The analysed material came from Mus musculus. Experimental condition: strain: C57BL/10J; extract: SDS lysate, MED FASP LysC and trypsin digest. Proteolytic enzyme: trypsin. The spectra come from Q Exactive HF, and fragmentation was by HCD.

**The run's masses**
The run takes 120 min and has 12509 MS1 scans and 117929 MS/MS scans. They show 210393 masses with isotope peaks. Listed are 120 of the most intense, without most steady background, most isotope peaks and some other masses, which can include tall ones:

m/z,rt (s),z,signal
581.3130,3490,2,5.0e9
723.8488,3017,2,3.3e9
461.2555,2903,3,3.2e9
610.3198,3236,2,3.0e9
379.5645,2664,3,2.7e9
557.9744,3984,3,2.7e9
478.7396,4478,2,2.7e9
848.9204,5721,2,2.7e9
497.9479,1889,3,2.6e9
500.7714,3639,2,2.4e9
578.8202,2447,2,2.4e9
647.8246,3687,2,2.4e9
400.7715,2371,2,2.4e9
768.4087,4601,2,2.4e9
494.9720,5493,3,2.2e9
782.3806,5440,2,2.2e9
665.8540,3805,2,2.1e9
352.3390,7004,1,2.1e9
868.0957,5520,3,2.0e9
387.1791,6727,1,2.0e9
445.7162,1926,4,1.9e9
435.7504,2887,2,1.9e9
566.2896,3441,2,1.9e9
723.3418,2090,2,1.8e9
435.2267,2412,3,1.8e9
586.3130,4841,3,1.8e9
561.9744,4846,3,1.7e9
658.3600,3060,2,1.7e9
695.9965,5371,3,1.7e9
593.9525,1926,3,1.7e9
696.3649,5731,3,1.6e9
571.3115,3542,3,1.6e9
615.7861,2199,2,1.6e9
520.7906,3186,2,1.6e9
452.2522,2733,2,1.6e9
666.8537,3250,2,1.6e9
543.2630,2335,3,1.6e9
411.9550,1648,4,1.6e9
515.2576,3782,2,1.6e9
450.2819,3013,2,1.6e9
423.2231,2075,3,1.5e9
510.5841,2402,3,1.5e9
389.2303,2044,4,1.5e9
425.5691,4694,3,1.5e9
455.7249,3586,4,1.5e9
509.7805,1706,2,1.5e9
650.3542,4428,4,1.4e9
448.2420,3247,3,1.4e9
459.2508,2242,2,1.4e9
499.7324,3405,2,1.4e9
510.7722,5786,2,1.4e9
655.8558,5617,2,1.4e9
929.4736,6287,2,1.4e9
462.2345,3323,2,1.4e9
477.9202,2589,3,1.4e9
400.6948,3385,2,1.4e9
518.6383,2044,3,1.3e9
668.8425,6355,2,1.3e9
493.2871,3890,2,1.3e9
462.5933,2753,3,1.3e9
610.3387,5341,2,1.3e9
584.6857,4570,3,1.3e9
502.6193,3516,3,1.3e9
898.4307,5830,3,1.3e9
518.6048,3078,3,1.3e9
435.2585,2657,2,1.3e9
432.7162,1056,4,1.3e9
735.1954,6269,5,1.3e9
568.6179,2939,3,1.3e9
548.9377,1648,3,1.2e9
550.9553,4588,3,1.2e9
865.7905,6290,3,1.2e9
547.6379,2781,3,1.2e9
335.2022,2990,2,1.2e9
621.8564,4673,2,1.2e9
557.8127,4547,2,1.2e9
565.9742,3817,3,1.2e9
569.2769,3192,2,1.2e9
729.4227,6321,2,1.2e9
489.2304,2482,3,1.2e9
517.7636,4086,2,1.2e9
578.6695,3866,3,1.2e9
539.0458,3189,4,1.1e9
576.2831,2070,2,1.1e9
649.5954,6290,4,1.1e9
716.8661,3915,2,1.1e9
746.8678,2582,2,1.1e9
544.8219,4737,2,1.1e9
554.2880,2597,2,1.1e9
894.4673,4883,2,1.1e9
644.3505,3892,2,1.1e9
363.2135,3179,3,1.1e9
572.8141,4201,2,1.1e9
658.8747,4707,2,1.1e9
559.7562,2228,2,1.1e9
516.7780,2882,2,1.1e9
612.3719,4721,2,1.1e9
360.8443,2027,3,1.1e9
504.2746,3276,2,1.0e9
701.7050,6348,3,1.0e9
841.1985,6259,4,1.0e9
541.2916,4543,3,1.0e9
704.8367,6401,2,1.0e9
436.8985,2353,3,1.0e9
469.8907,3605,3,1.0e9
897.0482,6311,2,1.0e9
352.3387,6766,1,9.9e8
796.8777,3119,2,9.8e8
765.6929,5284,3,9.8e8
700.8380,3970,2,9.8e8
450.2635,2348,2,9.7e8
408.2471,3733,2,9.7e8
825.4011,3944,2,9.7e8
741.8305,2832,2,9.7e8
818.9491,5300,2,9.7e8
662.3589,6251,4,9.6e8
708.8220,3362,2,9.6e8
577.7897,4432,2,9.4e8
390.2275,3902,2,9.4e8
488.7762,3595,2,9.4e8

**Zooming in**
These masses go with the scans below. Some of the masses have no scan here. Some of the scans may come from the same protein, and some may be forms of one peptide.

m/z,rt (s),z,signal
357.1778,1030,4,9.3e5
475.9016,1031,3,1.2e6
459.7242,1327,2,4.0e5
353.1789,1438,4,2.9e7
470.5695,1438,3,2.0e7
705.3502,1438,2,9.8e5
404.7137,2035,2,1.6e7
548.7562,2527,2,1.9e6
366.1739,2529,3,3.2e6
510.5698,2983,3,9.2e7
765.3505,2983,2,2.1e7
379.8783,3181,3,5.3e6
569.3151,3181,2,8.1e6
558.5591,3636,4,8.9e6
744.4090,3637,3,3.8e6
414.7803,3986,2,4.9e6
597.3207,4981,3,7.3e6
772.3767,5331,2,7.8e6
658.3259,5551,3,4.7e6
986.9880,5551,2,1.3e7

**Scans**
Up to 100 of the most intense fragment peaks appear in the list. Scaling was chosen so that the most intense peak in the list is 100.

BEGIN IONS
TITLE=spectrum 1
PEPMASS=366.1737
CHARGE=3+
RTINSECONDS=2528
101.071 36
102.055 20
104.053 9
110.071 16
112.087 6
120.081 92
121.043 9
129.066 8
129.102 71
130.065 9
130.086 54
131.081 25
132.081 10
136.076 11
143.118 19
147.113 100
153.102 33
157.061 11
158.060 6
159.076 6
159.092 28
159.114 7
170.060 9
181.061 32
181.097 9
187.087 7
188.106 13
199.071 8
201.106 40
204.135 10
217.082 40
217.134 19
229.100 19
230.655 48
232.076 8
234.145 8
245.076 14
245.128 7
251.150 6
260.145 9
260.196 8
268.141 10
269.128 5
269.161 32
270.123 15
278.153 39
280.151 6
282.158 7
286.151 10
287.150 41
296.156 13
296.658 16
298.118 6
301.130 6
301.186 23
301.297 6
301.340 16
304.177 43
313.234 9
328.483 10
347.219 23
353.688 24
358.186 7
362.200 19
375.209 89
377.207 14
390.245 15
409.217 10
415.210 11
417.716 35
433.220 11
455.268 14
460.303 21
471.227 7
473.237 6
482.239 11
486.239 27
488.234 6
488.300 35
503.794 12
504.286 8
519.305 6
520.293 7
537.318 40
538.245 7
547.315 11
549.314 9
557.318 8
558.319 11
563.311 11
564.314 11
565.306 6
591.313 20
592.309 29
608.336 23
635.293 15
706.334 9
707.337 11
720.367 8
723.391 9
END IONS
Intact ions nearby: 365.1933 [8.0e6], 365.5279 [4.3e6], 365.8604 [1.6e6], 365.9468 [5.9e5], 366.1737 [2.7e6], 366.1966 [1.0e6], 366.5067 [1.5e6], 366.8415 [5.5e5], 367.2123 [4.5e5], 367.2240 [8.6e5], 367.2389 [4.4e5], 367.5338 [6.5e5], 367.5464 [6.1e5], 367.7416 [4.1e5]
Matched peaks:
- 147.113: y1 +K
- 234.145: y2 +S
- 390.245: y3 +R
- 537.318: y4 +F
- 269.161: y4++
- 723.391: y5 +W
- 362.200: y5++
- 245.076: b2 +DE
- 129.102: y1-H2O
- 130.086: y1-NH3
- 519.305: y4-H2O
- 520.293: y4-NH3
- 353.688: y5-NH3++
- 417.716: y6-H2O++
- 482.239: y7-H2O++
- 217.082: a2
- 102.055: immonium E
- 112.087: immonium R-NH3
- 120.081: immonium F
- 159.092: immonium W
Ranked matches:
1. DEEWFRSK (prob. 99%)

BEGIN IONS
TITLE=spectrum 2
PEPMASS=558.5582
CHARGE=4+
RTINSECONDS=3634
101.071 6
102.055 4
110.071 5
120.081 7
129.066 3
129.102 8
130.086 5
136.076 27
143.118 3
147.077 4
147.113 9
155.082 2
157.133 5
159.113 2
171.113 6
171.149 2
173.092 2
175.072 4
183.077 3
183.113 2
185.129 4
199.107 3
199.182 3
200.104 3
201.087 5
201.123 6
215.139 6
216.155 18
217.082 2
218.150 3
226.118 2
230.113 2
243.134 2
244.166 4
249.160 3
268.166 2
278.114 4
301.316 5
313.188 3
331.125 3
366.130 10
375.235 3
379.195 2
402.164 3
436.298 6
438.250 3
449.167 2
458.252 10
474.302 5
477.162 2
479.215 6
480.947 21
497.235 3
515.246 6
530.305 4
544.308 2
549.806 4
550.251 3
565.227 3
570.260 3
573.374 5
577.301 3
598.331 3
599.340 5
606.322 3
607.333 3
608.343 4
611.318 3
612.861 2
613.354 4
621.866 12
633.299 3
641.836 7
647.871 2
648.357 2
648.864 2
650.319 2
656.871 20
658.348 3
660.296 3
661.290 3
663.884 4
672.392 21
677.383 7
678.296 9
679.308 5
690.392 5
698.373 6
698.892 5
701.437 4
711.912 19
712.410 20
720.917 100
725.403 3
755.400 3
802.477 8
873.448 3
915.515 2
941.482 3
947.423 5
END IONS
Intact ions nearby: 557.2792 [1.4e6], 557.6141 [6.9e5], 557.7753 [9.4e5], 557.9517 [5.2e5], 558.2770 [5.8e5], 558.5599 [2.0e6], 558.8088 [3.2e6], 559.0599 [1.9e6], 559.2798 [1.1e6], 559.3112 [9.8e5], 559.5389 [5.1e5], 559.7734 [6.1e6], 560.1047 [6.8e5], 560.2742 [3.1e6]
Matched peaks:
- 147.113: y1 +K
- 436.298: y7++
- 621.866: y10++ +QQD
- 672.392: y11++ +T
- 720.917: y12++ +P
- 480.947: y12+++
- 185.129: b2 +IA
- 313.188: b3 +Q
- 515.246: b5 +SD
- 129.102: y1-H2O
- 130.086: y1-NH3
- 612.861: y10-H2O++
- 613.354: y10-NH3++
- 663.884: y11-NH3++
- 711.912: y12-H2O++
- 712.410: y12-NH3++
- 497.235: b5-H2O
- 660.296: b6-H2O
- 661.290: b6-NH3
- 157.133: a2
- 171.113: int. PT-CO
- 199.107: int. PT
- 200.104: int. AQ
- 230.113: int. TQ
- 331.125: int. QSD
- 366.130: int. SDY
- 402.164: int. AQSD
- 479.215: int. SDYI
- 101.071: immonium Q
- 136.076: immonium Y
Ranked matches:
1. IAQSDYIPTQQDVLRTRVK (prob. 99%)

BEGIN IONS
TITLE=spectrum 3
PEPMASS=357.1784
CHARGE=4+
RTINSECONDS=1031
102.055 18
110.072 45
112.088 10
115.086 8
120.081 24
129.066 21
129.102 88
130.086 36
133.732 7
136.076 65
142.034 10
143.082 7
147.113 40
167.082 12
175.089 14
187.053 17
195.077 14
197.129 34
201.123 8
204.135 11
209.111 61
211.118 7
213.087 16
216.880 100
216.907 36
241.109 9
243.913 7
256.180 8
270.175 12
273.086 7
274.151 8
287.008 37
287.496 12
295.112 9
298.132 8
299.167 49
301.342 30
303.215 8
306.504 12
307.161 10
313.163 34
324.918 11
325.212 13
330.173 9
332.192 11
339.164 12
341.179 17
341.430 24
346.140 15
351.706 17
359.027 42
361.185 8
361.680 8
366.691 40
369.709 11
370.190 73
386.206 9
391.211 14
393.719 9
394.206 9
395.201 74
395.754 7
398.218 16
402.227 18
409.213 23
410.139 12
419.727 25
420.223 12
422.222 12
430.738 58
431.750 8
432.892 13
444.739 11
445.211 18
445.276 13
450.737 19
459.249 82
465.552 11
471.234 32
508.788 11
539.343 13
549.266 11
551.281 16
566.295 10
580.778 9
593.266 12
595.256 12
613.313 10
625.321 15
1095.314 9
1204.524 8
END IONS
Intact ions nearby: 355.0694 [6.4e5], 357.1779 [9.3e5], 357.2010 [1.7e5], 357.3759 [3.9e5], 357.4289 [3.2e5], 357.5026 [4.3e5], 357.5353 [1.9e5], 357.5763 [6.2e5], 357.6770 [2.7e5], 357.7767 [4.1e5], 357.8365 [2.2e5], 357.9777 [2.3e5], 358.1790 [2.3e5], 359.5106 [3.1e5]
Matched peaks:
- 147.113: y1 +K
- 303.215: y2 +R
- 402.227: y6++
- 430.738: y7++ +G
- 287.496: y7+++
- 459.249: y8++ +G
- 306.504: y8+++
- 508.788: y9++ +V
- 566.295: y10++ +D
- 295.112: b2 +M[Oxidation]F
- 410.139: b3 +D
- 129.102: y1-H2O
- 130.086: y1-NH3
- 393.719: y6-NH3++
- 422.222: y7-NH3++
- 450.737: y8-NH3++
- 346.140: b3-CH4SO
- 445.211: b8-H2O++
- 341.179: prec-CH4SO++++
- 102.055: immonium E
- 112.088: immonium R-NH3
- 120.081: immonium F
- 341.430: prec-CH4SO++++ iso1
Ranked matches:
1. M[Oxidation]FDVGGQRSERK (prob. 99%)

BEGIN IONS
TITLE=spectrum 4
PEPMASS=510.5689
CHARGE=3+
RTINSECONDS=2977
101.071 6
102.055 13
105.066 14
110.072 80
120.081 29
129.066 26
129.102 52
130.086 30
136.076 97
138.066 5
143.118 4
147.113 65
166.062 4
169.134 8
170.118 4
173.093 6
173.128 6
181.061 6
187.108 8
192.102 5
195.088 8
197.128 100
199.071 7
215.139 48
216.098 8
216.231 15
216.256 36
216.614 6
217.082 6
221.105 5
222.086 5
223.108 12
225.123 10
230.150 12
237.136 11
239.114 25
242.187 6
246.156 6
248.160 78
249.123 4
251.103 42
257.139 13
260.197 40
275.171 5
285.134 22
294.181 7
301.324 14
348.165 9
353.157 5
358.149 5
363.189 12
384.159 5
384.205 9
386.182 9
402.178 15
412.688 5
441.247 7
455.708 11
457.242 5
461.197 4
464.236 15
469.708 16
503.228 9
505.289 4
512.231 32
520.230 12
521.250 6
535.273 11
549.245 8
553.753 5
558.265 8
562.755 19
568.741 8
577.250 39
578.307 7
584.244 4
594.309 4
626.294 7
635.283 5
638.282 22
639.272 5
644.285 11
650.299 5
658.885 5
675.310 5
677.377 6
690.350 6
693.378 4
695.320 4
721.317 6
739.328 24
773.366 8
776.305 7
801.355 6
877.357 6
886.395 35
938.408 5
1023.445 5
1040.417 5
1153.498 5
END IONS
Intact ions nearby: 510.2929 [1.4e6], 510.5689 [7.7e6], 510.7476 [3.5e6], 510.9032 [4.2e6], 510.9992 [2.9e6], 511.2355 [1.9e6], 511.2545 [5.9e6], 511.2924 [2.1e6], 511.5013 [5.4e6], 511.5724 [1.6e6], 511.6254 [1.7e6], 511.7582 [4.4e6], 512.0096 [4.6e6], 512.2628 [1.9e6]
Matched peaks:
- 147.113: y1 +K
- 248.160: y2 +T
- 363.189: y3 +D
- 464.236: y4 +T
- 535.273: y5 +A
- 638.282: y6 +C
- 739.328: y7 +T
- 886.395: y8 +F
- 1023.445: y9 +H
- 512.231: y9++
- 562.755: y10++ +T
- 644.285: y11++ +Y
- 129.102: y1-H2O
- 130.086: y1-NH3
- 230.150: y2-H2O
- 173.093: y3-H2O++
- 721.317: y7-H2O
- 503.228: y9-H2O++
- 553.753: y10-H2O++
- 635.283: y11-H2O++
- 225.123: b2-H2O
- 626.294: b5-H2O
- 773.366: b6-H2O
- 102.055: a1
- 215.139: a2
- 199.071: int. TD-H2O
- 217.082: int. TD
- 221.105: int. TH-H2O
- 239.114: int. TH
- 249.123: int. FT
- 257.139: int. HF-CO
- 285.134: int. HF
- 386.182: int. THF
- 402.178: int. YTH
- 549.245: int. YTHF
- 110.072: immonium H
- 120.081: immonium F
- 136.076: immonium Y
Ranked matches:
1. EIYTHFTCATDTK (prob. 99%)

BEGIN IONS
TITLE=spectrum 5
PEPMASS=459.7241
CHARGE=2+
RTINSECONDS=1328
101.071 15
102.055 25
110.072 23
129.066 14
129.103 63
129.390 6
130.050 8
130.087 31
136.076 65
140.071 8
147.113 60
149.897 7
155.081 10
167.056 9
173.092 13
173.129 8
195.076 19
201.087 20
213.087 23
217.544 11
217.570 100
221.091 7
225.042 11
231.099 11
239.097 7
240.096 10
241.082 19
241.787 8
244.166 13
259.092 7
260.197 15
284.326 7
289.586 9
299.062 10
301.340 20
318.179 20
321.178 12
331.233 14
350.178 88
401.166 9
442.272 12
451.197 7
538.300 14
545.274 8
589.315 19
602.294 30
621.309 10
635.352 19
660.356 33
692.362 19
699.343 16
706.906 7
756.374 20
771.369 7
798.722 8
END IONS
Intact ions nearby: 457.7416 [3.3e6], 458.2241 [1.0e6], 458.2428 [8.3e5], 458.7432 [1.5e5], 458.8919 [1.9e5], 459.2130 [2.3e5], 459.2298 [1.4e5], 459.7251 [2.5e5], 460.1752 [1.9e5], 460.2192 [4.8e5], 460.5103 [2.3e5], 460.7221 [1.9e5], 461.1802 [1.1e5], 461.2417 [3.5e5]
Matched peaks:
- 147.113: y1 +K
- 260.197: y2 +L
- 331.233: y3 +A
- 589.315: y5 +EE
- 660.356: y6 +A
- 259.092: b2 +EE
- 129.103: y1-H2O
- 130.087: y1-NH3
- 241.082: b2-H2O
- 102.055: a1
- 231.099: a2
- 401.166: int. AEEA
Ranked matches:
1. EEAEEALK (prob. 99%)

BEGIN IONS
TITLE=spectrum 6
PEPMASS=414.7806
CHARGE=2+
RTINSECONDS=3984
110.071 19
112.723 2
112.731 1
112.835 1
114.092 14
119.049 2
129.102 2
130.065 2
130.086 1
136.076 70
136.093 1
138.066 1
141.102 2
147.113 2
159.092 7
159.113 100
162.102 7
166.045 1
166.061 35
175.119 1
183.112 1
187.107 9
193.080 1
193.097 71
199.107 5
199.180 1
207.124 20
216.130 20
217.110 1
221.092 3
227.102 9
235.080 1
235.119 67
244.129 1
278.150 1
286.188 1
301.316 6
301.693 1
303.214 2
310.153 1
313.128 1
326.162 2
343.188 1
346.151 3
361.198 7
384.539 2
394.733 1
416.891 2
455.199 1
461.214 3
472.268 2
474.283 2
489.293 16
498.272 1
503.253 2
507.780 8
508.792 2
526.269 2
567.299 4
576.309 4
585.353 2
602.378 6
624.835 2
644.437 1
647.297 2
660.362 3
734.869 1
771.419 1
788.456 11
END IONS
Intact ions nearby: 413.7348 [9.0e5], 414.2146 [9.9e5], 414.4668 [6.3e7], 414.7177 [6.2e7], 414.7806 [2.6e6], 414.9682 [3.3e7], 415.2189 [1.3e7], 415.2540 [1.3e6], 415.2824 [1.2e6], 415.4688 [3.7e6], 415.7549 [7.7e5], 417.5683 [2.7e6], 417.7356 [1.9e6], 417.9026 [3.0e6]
Matched peaks:
- 147.113: y1 +K
- 474.283: y4 +VLD
- 602.378: y5 +K
- 301.693: y5++
- 129.102: y1-H2O
- 130.086: y1-NH3
- 244.129: y2-H2O
- 585.353: y5-NH3
- 199.180: a2
Ranked matches:
1. LIKVLDK (prob. 20%)
2. LLKVLDK (prob. 5%)
3. another sequence or form (prob. 75%)
I/L variants: identical fragment masses.

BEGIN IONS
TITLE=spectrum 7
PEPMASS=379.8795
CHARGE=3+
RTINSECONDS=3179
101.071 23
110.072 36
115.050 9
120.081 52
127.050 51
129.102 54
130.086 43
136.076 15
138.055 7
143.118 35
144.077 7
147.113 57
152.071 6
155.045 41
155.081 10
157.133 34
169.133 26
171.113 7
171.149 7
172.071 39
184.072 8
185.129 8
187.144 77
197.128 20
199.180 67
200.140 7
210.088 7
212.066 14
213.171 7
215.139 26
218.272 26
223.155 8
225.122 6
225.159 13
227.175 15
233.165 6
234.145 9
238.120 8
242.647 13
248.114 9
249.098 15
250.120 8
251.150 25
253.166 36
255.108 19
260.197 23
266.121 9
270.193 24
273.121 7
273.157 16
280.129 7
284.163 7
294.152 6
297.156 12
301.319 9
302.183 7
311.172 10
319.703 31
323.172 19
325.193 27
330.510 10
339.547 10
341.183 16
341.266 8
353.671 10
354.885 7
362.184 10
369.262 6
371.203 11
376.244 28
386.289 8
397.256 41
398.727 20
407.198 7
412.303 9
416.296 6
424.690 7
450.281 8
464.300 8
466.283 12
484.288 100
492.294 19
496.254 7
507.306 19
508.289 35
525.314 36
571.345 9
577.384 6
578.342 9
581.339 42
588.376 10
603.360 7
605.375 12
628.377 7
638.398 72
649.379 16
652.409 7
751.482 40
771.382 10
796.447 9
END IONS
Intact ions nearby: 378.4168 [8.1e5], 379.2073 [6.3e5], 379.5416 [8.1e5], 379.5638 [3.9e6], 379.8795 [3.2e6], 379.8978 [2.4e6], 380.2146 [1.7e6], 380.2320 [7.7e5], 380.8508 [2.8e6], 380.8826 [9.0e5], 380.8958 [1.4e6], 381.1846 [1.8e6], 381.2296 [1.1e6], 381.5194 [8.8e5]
Matched peaks:
- 147.113: y1 +K
- 450.281: y3 +FR
- 578.342: y4 +Q
- 649.379: y5 +A
- 325.193: y5++
- 796.447: y6 +F
- 398.727: y6++
- 129.102: y1-H2O
- 130.086: y1-NH3
- 212.066: b2-NH3
- 101.071: immonium Q
- 120.081: immonium F
Ranked matches:
1. NNIFAQFRK (prob. 90%)
Likely co-fragmented peptide: GNTLLLQHLK [z=3] - b2 172.071, y2 260.197, b3 273.121, y3 397.256, y4 525.314, y5 638.398, y6 751.482

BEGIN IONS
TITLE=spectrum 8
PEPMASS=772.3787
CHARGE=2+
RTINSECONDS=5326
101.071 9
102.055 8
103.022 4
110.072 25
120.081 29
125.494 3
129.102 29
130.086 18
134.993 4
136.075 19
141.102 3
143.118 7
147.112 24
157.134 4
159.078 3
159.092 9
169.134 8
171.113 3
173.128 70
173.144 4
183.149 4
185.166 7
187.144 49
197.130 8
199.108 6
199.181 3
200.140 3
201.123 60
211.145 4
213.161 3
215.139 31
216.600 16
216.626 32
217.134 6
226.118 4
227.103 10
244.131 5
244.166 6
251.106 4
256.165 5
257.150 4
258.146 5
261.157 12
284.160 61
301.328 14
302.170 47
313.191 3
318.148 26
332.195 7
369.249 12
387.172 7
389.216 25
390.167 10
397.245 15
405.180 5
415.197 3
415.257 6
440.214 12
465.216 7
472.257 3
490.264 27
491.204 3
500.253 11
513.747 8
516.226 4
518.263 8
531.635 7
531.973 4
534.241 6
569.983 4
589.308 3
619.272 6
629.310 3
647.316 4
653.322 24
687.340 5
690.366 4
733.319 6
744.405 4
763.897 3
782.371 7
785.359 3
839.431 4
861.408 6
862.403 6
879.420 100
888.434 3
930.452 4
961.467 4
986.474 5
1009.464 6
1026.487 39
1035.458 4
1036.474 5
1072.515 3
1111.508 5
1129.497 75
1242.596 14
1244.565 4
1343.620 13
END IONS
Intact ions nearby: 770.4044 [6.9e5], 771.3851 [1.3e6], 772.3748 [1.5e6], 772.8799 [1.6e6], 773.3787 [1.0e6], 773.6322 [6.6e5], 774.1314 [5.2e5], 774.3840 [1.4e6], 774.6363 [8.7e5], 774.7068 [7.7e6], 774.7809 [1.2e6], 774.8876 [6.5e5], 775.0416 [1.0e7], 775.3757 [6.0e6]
Matched peaks:
- 147.112: y1 +K
- 261.157: y2 +N
- 332.195: y3 +A
- 389.216: y4 +G
- 490.264: y5 +T
- 653.322: y6 +Y
- 782.371: y7 +E
- 879.420: y8 +P
- 440.214: y8++
- 1026.487: y9 +F
- 513.747: y9++
- 1129.497: y10 +C
- 1242.596: y11 +I
- 1343.620: y12 +T
- 201.123: b2 +SL
- 302.170: b3 +T
- 415.257: b4 +I
- 518.263: b5 +C
- 129.102: y1-H2O
- 130.086: y1-NH3
- 244.131: y2-NH3
- 472.257: y5-H2O
- 861.408: y8-H2O
- 862.403: y8-NH3
- 1009.464: y9-NH3
- 1111.508: y10-H2O
- 284.160: b3-H2O
- 397.245: b4-H2O
- 500.253: b5-H2O
- 647.316: b6-H2O
- 1036.474: b9-H2O
- 173.128: a2
- 187.144: int. LT-CO
- 197.130: int. LT-H2O
- 199.108: int. PE-CO
- 215.139: int. LT
- 227.103: int. PE
- 318.148: int. TIC
- 390.167: int. PEY
- 465.216: int. TICF
- 619.272: int. PEYTGA
- 102.055: immonium E
- 120.081: immonium F
- 136.075: immonium Y
Ranked matches:
1. SLTICFPEYTGANK (prob. 99%)

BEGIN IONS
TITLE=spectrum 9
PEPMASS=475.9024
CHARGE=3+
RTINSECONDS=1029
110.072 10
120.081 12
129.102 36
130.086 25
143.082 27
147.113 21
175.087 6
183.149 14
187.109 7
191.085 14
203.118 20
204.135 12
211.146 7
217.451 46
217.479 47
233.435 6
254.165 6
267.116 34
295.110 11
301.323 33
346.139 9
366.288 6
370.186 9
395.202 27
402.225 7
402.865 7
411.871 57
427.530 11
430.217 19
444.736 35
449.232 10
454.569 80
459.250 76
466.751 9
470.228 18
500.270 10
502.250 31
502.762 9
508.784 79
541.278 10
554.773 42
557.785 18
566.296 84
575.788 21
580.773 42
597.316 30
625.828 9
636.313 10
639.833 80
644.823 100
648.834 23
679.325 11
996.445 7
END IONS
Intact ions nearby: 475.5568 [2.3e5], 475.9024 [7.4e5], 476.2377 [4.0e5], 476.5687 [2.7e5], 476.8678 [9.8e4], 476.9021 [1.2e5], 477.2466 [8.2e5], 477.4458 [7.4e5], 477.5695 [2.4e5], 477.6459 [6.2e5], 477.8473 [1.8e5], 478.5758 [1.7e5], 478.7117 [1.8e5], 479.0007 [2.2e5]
Same neutral mass as scan 3, in a different charge state and at about the same time. Shared peaks include that scan's b2, y1, y6++, y8++, y9++ and y10++.
Matched peaks:
- 147.113: y1 +K
- 402.225: y6++
- 459.250: y8++ +GG
- 508.784: y9++ +V
- 566.296: y10++ +D
- 639.833: y11++ +F
- 295.110: b2 +M[Oxidation]F
- 129.102: y1-H2O
- 130.086: y1-NH3
- 500.270: y9-NH3++
- 557.785: y10-NH3++
- 346.139: b3-CH4SO
- 267.116: a2
- 454.569: prec-CH4SO+++
- 470.228: prec-NH3+++
- 120.081: immonium F
Ranked matches:
1. M[Oxidation]FDVGGQRSERK (prob. 99%)

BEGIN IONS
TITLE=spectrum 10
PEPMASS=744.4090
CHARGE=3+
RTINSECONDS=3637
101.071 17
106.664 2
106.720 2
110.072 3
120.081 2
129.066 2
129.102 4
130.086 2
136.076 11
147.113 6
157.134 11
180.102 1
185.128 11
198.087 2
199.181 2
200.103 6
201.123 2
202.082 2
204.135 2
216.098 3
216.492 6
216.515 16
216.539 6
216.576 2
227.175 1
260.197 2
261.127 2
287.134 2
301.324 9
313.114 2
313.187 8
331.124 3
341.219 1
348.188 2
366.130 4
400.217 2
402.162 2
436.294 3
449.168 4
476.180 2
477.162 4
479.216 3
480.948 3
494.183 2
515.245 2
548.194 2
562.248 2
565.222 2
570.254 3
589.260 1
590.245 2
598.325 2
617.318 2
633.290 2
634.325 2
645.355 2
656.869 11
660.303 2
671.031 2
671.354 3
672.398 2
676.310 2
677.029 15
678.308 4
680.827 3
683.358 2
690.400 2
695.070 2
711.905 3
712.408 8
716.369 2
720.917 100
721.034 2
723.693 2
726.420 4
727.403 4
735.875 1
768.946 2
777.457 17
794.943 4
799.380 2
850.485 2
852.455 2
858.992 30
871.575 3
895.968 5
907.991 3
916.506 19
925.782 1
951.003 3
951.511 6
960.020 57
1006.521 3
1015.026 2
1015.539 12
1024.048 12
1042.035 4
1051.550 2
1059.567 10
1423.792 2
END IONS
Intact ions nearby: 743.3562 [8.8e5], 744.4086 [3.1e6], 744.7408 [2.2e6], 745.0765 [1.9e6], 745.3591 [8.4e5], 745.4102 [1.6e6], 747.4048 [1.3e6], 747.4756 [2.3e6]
Same neutral mass as scan 2, at another charge and at about the same time. Recurring here: scan 2's b2, b3, b5, y1, y7++ and y12++.
Matched peaks:
- 147.113: y1 +K
- 871.575: y7
- 436.294: y7++
- 720.917: y12++
- 777.457: y13++ +I
- 858.992: y14++ +Y
- 916.506: y15++ +D
- 960.020: y16++ +S
- 1024.048: y17++ +Q
- 1059.567: y18++ +A
- 185.128: b2 +IA
- 313.187: b3 +Q
- 400.217: b4 +S
- 515.245: b5 +D
- 678.308: b6 +Y
- 129.102: y1-H2O
- 130.086: y1-NH3
- 1423.792: y12-NH3
- 711.905: y12-H2O++
- 712.408: y12-NH3++
- 768.946: y13-NH3++
- 907.991: y15-NH3++
- 951.511: y16-NH3++
- 1015.539: y17-NH3++
- 660.303: b6-H2O
- 157.134: a2
- 198.087: int. QS-H2O
- 200.103: int. AQ
- 216.098: int. QS
- 287.134: int. AQS
- 313.114: int. QSD-H2O
- 331.124: int. QSD
- 366.130: int. SDY
- 402.162: int. AQSD
- 479.216: int. SDYI
- 570.254: int. PTQQD
- 101.071: immonium Q
- 136.076: immonium Y
Ranked matches:
1. IAQSDYIPTQQDVLRTRVK (prob. 99%)

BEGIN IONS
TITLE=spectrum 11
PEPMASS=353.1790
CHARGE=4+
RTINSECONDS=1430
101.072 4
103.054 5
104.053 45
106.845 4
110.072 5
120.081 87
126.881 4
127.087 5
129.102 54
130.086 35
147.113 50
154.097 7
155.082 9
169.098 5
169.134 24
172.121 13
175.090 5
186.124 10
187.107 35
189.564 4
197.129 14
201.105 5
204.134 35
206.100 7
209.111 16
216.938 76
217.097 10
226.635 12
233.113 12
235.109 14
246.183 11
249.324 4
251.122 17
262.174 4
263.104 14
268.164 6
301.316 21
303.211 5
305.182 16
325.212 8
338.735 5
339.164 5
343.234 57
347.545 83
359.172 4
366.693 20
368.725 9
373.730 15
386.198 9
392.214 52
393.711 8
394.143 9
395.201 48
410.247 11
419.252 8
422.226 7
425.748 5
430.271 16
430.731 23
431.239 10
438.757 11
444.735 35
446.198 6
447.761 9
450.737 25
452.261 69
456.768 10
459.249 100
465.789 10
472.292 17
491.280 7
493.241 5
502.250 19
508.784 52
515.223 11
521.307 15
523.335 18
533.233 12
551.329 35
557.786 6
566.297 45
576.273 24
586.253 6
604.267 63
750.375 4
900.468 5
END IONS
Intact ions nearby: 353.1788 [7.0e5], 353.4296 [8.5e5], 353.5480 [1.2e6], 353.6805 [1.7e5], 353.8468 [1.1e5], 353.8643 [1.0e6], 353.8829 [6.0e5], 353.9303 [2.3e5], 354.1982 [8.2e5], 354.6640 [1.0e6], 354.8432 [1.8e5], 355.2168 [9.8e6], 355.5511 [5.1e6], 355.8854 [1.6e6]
Against scan 3, this peptide measures about 16.00 Da lighter. Shared peaks include scan 3's y1, y2, y8++, y9++ and y10++. Shifted by that mass: that scan's b3 to 394.143.
Matched peaks:
- 147.113: y1 +K
- 303.211: y2 +R
- 459.249: y8++
- 508.784: y9++ +V
- 566.297: y10++ +D
- 394.143: b3 +MFD
- 129.102: y1-H2O
- 130.086: y1-NH3
- 393.711: y6-NH3++
- 422.226: y7-NH3++
- 900.468: y8-NH3
- 450.737: y8-NH3++
- 557.786: y10-NH3++
- 251.122: a2
- 101.072: immonium Q
- 104.053: immonium M
- 120.081: immonium F
Ranked matches:
1. MFDVGGQRSERK (prob. 99%)

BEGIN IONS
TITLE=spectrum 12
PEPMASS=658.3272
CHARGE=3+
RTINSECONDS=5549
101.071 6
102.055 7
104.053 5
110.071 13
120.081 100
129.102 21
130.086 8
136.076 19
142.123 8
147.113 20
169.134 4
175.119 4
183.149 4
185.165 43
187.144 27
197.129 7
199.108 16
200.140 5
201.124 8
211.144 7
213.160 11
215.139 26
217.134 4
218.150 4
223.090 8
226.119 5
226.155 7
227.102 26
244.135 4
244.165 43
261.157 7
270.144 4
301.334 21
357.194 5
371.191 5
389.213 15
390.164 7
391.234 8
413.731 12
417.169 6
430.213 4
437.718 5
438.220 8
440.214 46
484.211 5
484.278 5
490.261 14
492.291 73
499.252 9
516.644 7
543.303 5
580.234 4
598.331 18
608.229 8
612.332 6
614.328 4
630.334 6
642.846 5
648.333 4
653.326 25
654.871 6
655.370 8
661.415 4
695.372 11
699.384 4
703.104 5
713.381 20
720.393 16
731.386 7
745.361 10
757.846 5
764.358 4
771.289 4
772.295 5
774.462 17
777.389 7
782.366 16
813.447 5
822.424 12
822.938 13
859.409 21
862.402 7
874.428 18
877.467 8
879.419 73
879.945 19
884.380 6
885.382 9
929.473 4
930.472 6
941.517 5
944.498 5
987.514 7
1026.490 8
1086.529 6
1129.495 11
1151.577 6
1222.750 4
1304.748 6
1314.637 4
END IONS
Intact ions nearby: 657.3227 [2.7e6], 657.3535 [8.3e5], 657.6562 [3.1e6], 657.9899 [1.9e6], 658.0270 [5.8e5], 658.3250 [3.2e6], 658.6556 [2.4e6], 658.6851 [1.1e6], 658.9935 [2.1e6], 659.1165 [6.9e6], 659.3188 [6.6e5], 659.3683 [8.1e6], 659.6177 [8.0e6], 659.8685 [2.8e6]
Relative to scan 8, this peptide measures about 429.22 Da heavier. Shared peaks include that scan's y4, y5, y6, y7, y8, y8++, y9 and y10. Shifted by that mass: scan 8's b3 to 731.386 (b7 here).
Matched peaks:
- 147.113: y1 +K
- 261.157: y2 +N
- 389.213: y4 +GA
- 490.261: y5 +T
- 653.326: y6 +Y
- 782.366: y7 +E
- 879.419: y8 +P
- 440.214: y8++
- 1026.490: y9 +F
- 1129.495: y10 +C
- 215.139: b2 +IT
- 731.386: b7
- 129.102: y1-H2O
- 130.086: y1-NH3
- 764.358: y7-H2O
- 862.402: y8-NH3
- 197.129: b2-H2O
- 499.252: b5-H2O
- 612.332: b6-H2O
- 713.381: b7-H2O
- 929.473: b9-H2O
- 930.472: b9-NH3
- 187.144: a2
- 390.164: int. PEY
- 101.071: immonium Q
- 102.055: immonium E
- 120.081: immonium F
- 136.076: immonium Y
Ranked matches:
1. ITQSSLTICFPEYTGANK (prob. 99%)
Likely co-fragmented peptide: VLGFCHYYLPEEQFPK [z=3] - b2 213.160, y2 244.165, y3 391.234, y5 648.333, y7 874.428, y8 987.514

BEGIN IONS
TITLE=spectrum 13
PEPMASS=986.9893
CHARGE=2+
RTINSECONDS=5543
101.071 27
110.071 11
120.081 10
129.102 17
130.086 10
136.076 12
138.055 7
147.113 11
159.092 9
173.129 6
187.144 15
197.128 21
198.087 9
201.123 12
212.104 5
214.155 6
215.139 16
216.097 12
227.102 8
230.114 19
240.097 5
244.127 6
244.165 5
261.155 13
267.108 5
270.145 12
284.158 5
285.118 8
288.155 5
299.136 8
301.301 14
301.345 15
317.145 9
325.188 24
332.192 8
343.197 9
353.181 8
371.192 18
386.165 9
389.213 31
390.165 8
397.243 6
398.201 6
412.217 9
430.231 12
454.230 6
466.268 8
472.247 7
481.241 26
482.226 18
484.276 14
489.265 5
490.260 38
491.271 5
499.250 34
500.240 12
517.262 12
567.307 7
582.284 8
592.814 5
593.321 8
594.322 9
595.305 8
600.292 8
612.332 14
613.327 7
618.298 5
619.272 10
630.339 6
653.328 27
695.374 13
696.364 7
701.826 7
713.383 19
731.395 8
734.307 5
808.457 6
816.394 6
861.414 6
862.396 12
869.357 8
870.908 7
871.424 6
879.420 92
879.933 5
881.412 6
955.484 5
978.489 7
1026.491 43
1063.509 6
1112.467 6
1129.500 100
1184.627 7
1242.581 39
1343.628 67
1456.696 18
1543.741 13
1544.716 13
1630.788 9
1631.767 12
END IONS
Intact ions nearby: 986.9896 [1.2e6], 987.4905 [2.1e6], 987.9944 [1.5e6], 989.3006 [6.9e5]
Same neutral mass as scan 12, at another charge and at about the same time. Shared peaks include scan 12's y1, y2, y4, y5, y6, y8, y9 and y10.
Matched peaks:
- 147.113: y1 +K
- 261.155: y2 +N
- 332.192: y3 +A
- 389.213: y4 +G
- 490.260: y5 +T
- 653.328: y6 +Y
- 879.420: y8 +PE
- 1026.491: y9 +F
- 1129.500: y10 +C
- 1242.581: y11 +I
- 1343.628: y12 +T
- 1456.696: y13 +L
- 1543.741: y14 +S
- 1630.788: y15 +S
- 879.933: y16++ +Q
- 215.139: b2 +IT
- 343.197: b3 +Q
- 430.231: b4 +S
- 517.262: b5 +S
- 630.339: b6 +L
- 731.395: b7 +T
- 129.102: y1-H2O
- 130.086: y1-NH3
- 244.127: y2-NH3
- 472.247: y5-H2O
- 861.414: y8-H2O
- 862.396: y8-NH3
- 1112.467: y10-NH3
- 870.908: y16-H2O++
- 197.128: b2-H2O
- 325.188: b3-H2O
- 412.217: b4-H2O
- 499.250: b5-H2O
- 500.240: b5-NH3
- 612.332: b6-H2O
- 613.327: b6-NH3
- 713.383: b7-H2O
- 187.144: a2
- 489.265: a5
- 978.489: prec-NH3++
- 173.129: int. SL-CO
- 198.087: int. QS-H2O
- 201.123: int. SL
- 212.104: int. TQ-H2O
- 216.097: int. QS
- 227.102: int. PE
- 230.114: int. TQ
- 270.145: int. SSL-H2O
- 288.155: int. SSL
- 299.136: int. TQS-H2O
- 317.145: int. TQS
- 390.165: int. PEY
- 619.272: int. PEYTGA
- 101.071: immonium Q
- 120.081: immonium F
- 136.076: immonium Y
Ranked matches:
1. ITQSSLTICFPEYTGANK (prob. 99%)

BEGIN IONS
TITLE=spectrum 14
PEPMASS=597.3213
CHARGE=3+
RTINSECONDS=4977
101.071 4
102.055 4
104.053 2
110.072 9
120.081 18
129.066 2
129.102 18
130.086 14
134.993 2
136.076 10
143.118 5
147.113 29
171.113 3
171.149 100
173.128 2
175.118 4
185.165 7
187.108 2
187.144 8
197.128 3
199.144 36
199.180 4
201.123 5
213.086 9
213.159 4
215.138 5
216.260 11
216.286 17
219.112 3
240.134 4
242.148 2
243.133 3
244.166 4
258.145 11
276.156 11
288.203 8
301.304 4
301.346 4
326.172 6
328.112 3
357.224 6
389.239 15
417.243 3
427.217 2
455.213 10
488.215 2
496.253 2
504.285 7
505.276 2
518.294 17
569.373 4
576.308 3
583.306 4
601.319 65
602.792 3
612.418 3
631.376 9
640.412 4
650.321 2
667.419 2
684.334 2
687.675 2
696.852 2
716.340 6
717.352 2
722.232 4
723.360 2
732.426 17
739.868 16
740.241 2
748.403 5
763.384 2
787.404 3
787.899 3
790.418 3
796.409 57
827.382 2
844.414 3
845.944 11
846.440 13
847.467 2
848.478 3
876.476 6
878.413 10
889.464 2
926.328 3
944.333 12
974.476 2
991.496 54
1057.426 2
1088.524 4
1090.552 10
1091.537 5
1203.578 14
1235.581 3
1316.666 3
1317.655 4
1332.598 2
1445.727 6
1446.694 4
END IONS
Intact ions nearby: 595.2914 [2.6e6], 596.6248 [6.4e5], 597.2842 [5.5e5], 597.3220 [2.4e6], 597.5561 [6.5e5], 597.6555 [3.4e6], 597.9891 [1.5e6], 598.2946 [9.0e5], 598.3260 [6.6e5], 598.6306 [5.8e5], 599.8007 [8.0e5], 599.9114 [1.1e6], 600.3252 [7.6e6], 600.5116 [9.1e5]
Matched peaks:
- 147.113: y1 +K
- 276.156: y2 +E
- 389.239: y3 +L
- 601.319: y5 +PD
- 716.340: y6 +D
- 1088.524: y9 +PFQ
- 739.868: y12++ +SRF
- 796.409: y13++ +I
- 845.944: y14++ +V
- 199.144: b2 +VV
- 129.102: y1-H2O
- 130.086: y1-NH3
- 258.145: y2-H2O
- 583.306: y5-H2O
- 827.382: y7-NH3
- 787.404: y13-H2O++
- 787.899: y13-NH3++
- 171.149: a2
- 173.128: int. IS-CO
- 185.165: int. VI-CO
- 201.123: int. IS
- 213.086: int. DP
- 213.159: int. VI
- 215.138: int. LE-CO
- 243.133: int. LE
- 326.172: int. PDL
- 328.112: int. DPD
- 357.224: int. ISR
- 455.213: int. PDLE
- 488.215: int. PFQD
- 101.071: immonium Q
- 102.055: immonium E
- 120.081: immonium F
- 846.440: y14++ iso1
Ranked matches:
1. VVISRFPFQDPDLEK (prob. 99%)
Likely co-fragmented peptide: EANHDGDFGITLTELR [z=3] - y1 175.118, y2 288.203, y3 417.243, y4 518.294, y5 631.376, y6 732.426

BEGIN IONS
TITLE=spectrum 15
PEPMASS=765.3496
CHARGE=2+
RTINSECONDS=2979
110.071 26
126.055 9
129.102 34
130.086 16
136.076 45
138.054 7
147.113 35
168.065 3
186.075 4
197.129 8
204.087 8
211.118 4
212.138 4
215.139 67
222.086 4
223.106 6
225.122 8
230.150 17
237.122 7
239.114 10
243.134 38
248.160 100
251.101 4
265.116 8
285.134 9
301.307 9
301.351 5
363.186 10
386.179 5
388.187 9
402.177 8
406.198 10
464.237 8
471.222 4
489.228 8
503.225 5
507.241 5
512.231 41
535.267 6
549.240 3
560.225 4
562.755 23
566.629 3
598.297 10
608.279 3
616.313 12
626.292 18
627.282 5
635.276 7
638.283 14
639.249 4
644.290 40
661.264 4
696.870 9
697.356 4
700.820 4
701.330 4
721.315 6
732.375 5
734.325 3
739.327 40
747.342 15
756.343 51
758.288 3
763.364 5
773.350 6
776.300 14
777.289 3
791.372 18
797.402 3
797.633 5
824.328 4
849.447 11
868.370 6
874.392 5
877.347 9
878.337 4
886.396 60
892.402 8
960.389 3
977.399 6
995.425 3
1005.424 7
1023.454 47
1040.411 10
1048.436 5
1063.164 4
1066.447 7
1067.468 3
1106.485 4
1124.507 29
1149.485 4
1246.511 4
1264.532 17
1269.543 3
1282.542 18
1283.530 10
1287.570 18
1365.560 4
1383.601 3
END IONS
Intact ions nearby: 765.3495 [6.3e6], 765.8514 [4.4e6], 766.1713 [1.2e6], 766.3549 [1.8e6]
Same neutral mass as scan 4, at another charge and at about the same time. Shared peaks include scan 4's y5, y6, y7, y8, y9, y9++, y10++ and y11++.
Matched peaks:
- 147.113: y1 +K
- 248.160: y2 +T
- 363.186: y3 +D
- 464.237: y4 +T
- 535.267: y5 +A
- 638.283: y6 +C
- 739.327: y7 +T
- 886.396: y8 +F
- 1023.454: y9 +H
- 512.231: y9++
- 1124.507: y10 +T
- 562.755: y10++
- 1287.570: y11 +Y
- 644.290: y11++
- 700.820: y12++ +I
- 243.134: b2 +EI
- 406.198: b3 +Y
- 507.241: b4 +T
- 791.372: b6 +HF
- 892.402: b7 +T
- 995.425: b8 +C
- 1066.447: b9 +A
- 1282.542: b11 +TD
- 1383.601: b12 +T
- 129.102: y1-H2O
- 130.086: y1-NH3
- 230.150: y2-H2O
- 721.315: y7-H2O
- 868.370: y8-H2O
- 503.225: y9-H2O++
- 1106.485: y10-H2O
- 1269.543: y11-H2O
- 635.276: y11-H2O++
- 225.122: b2-H2O
- 388.187: b3-H2O
- 489.228: b4-H2O
- 626.292: b5-H2O
- 773.350: b6-H2O
- 874.392: b7-H2O
- 977.399: b8-H2O
- 1048.436: b9-H2O
- 1149.485: b10-H2O
- 1264.532: b11-H2O
- 1365.560: b12-H2O
- 215.139: a2
- 756.343: prec-H2O++
- 211.118: int. TH-CO
- 237.122: int. YT-CO
- 239.114: int. TH
- 265.116: int. YT
- 285.134: int. HF
- 386.179: int. THF
- 402.177: int. YTH
- 110.071: immonium H
- 136.076: immonium Y
Ranked matches:
1. EIYTHFTCATDTK (prob. 99%)

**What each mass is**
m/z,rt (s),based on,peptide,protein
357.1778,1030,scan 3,M[Oxidation]FDVGGQRSERK,Gnai2 (or a close relative)
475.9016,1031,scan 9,M[Oxidation]FDVGGQRSERK,Gnai2 (or a close relative)
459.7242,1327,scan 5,EEAEEALK,Srrt
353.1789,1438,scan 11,MFDVGGQRSERK,Gnai2 (or a close relative)
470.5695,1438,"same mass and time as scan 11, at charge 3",MFDVGGQRSERK,Gnai2 (or a close relative)
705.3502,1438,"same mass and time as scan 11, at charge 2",MFDVGGQRSERK,Gnai2 (or a close relative)
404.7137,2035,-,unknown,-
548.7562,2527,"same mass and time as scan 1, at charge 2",DEEWFRSK,Srrt
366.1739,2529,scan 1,DEEWFRSK,Srrt
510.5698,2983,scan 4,EIYTHFTCATDTK,Gnai2 (or a close relative)
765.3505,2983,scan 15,EIYTHFTCATDTK,Gnai2 (or a close relative)
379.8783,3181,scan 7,NNIFAQFRK,Exoc6
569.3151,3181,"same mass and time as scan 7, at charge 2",NNIFAQFRK,Exoc6
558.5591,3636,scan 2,IAQSDYIPTQQDVLRTRVK,Gnai2
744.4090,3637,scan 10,IAQSDYIPTQQDVLRTRVK,Gnai2
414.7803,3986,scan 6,LIKVLDK (only a guess),"Srrt (or a close relative), if the peptide is right"
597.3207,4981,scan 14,VVISRFPFQDPDLEK,Exoc6
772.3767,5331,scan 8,SLTICFPEYTGANK,Gnai2
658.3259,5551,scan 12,ITQSSLTICFPEYTGANK,Gnai2
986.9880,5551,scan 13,ITQSSLTICFPEYTGANK,Gnai2

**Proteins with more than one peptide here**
- Scans 1 and 5: 2 peptides of Serrate RNA effector molecule homolog (Srrt, Q99MR6). These scans cover residues 193-200 and 383-390 of its 875 residues. Scan 6 may belong here too.
- Scans 2, 3, 4, 8, 9, 10, 11, 12, 13 and 15: 5 peptides of Guanine nucleotide-binding protein G(i) subunit alpha-2 (Gnai2, P08752). These scans cover residues 163-181, 199-210, 279-296 and 319-331 of its 355 residues. 2 of the peptides could also come from a close relative.
- Scans 7 and 14: 2 peptides of Exocyst complex component (Exoc6, A0A5F8MP92). These scans cover residues 465-479 and 776-784 of its 811 residues.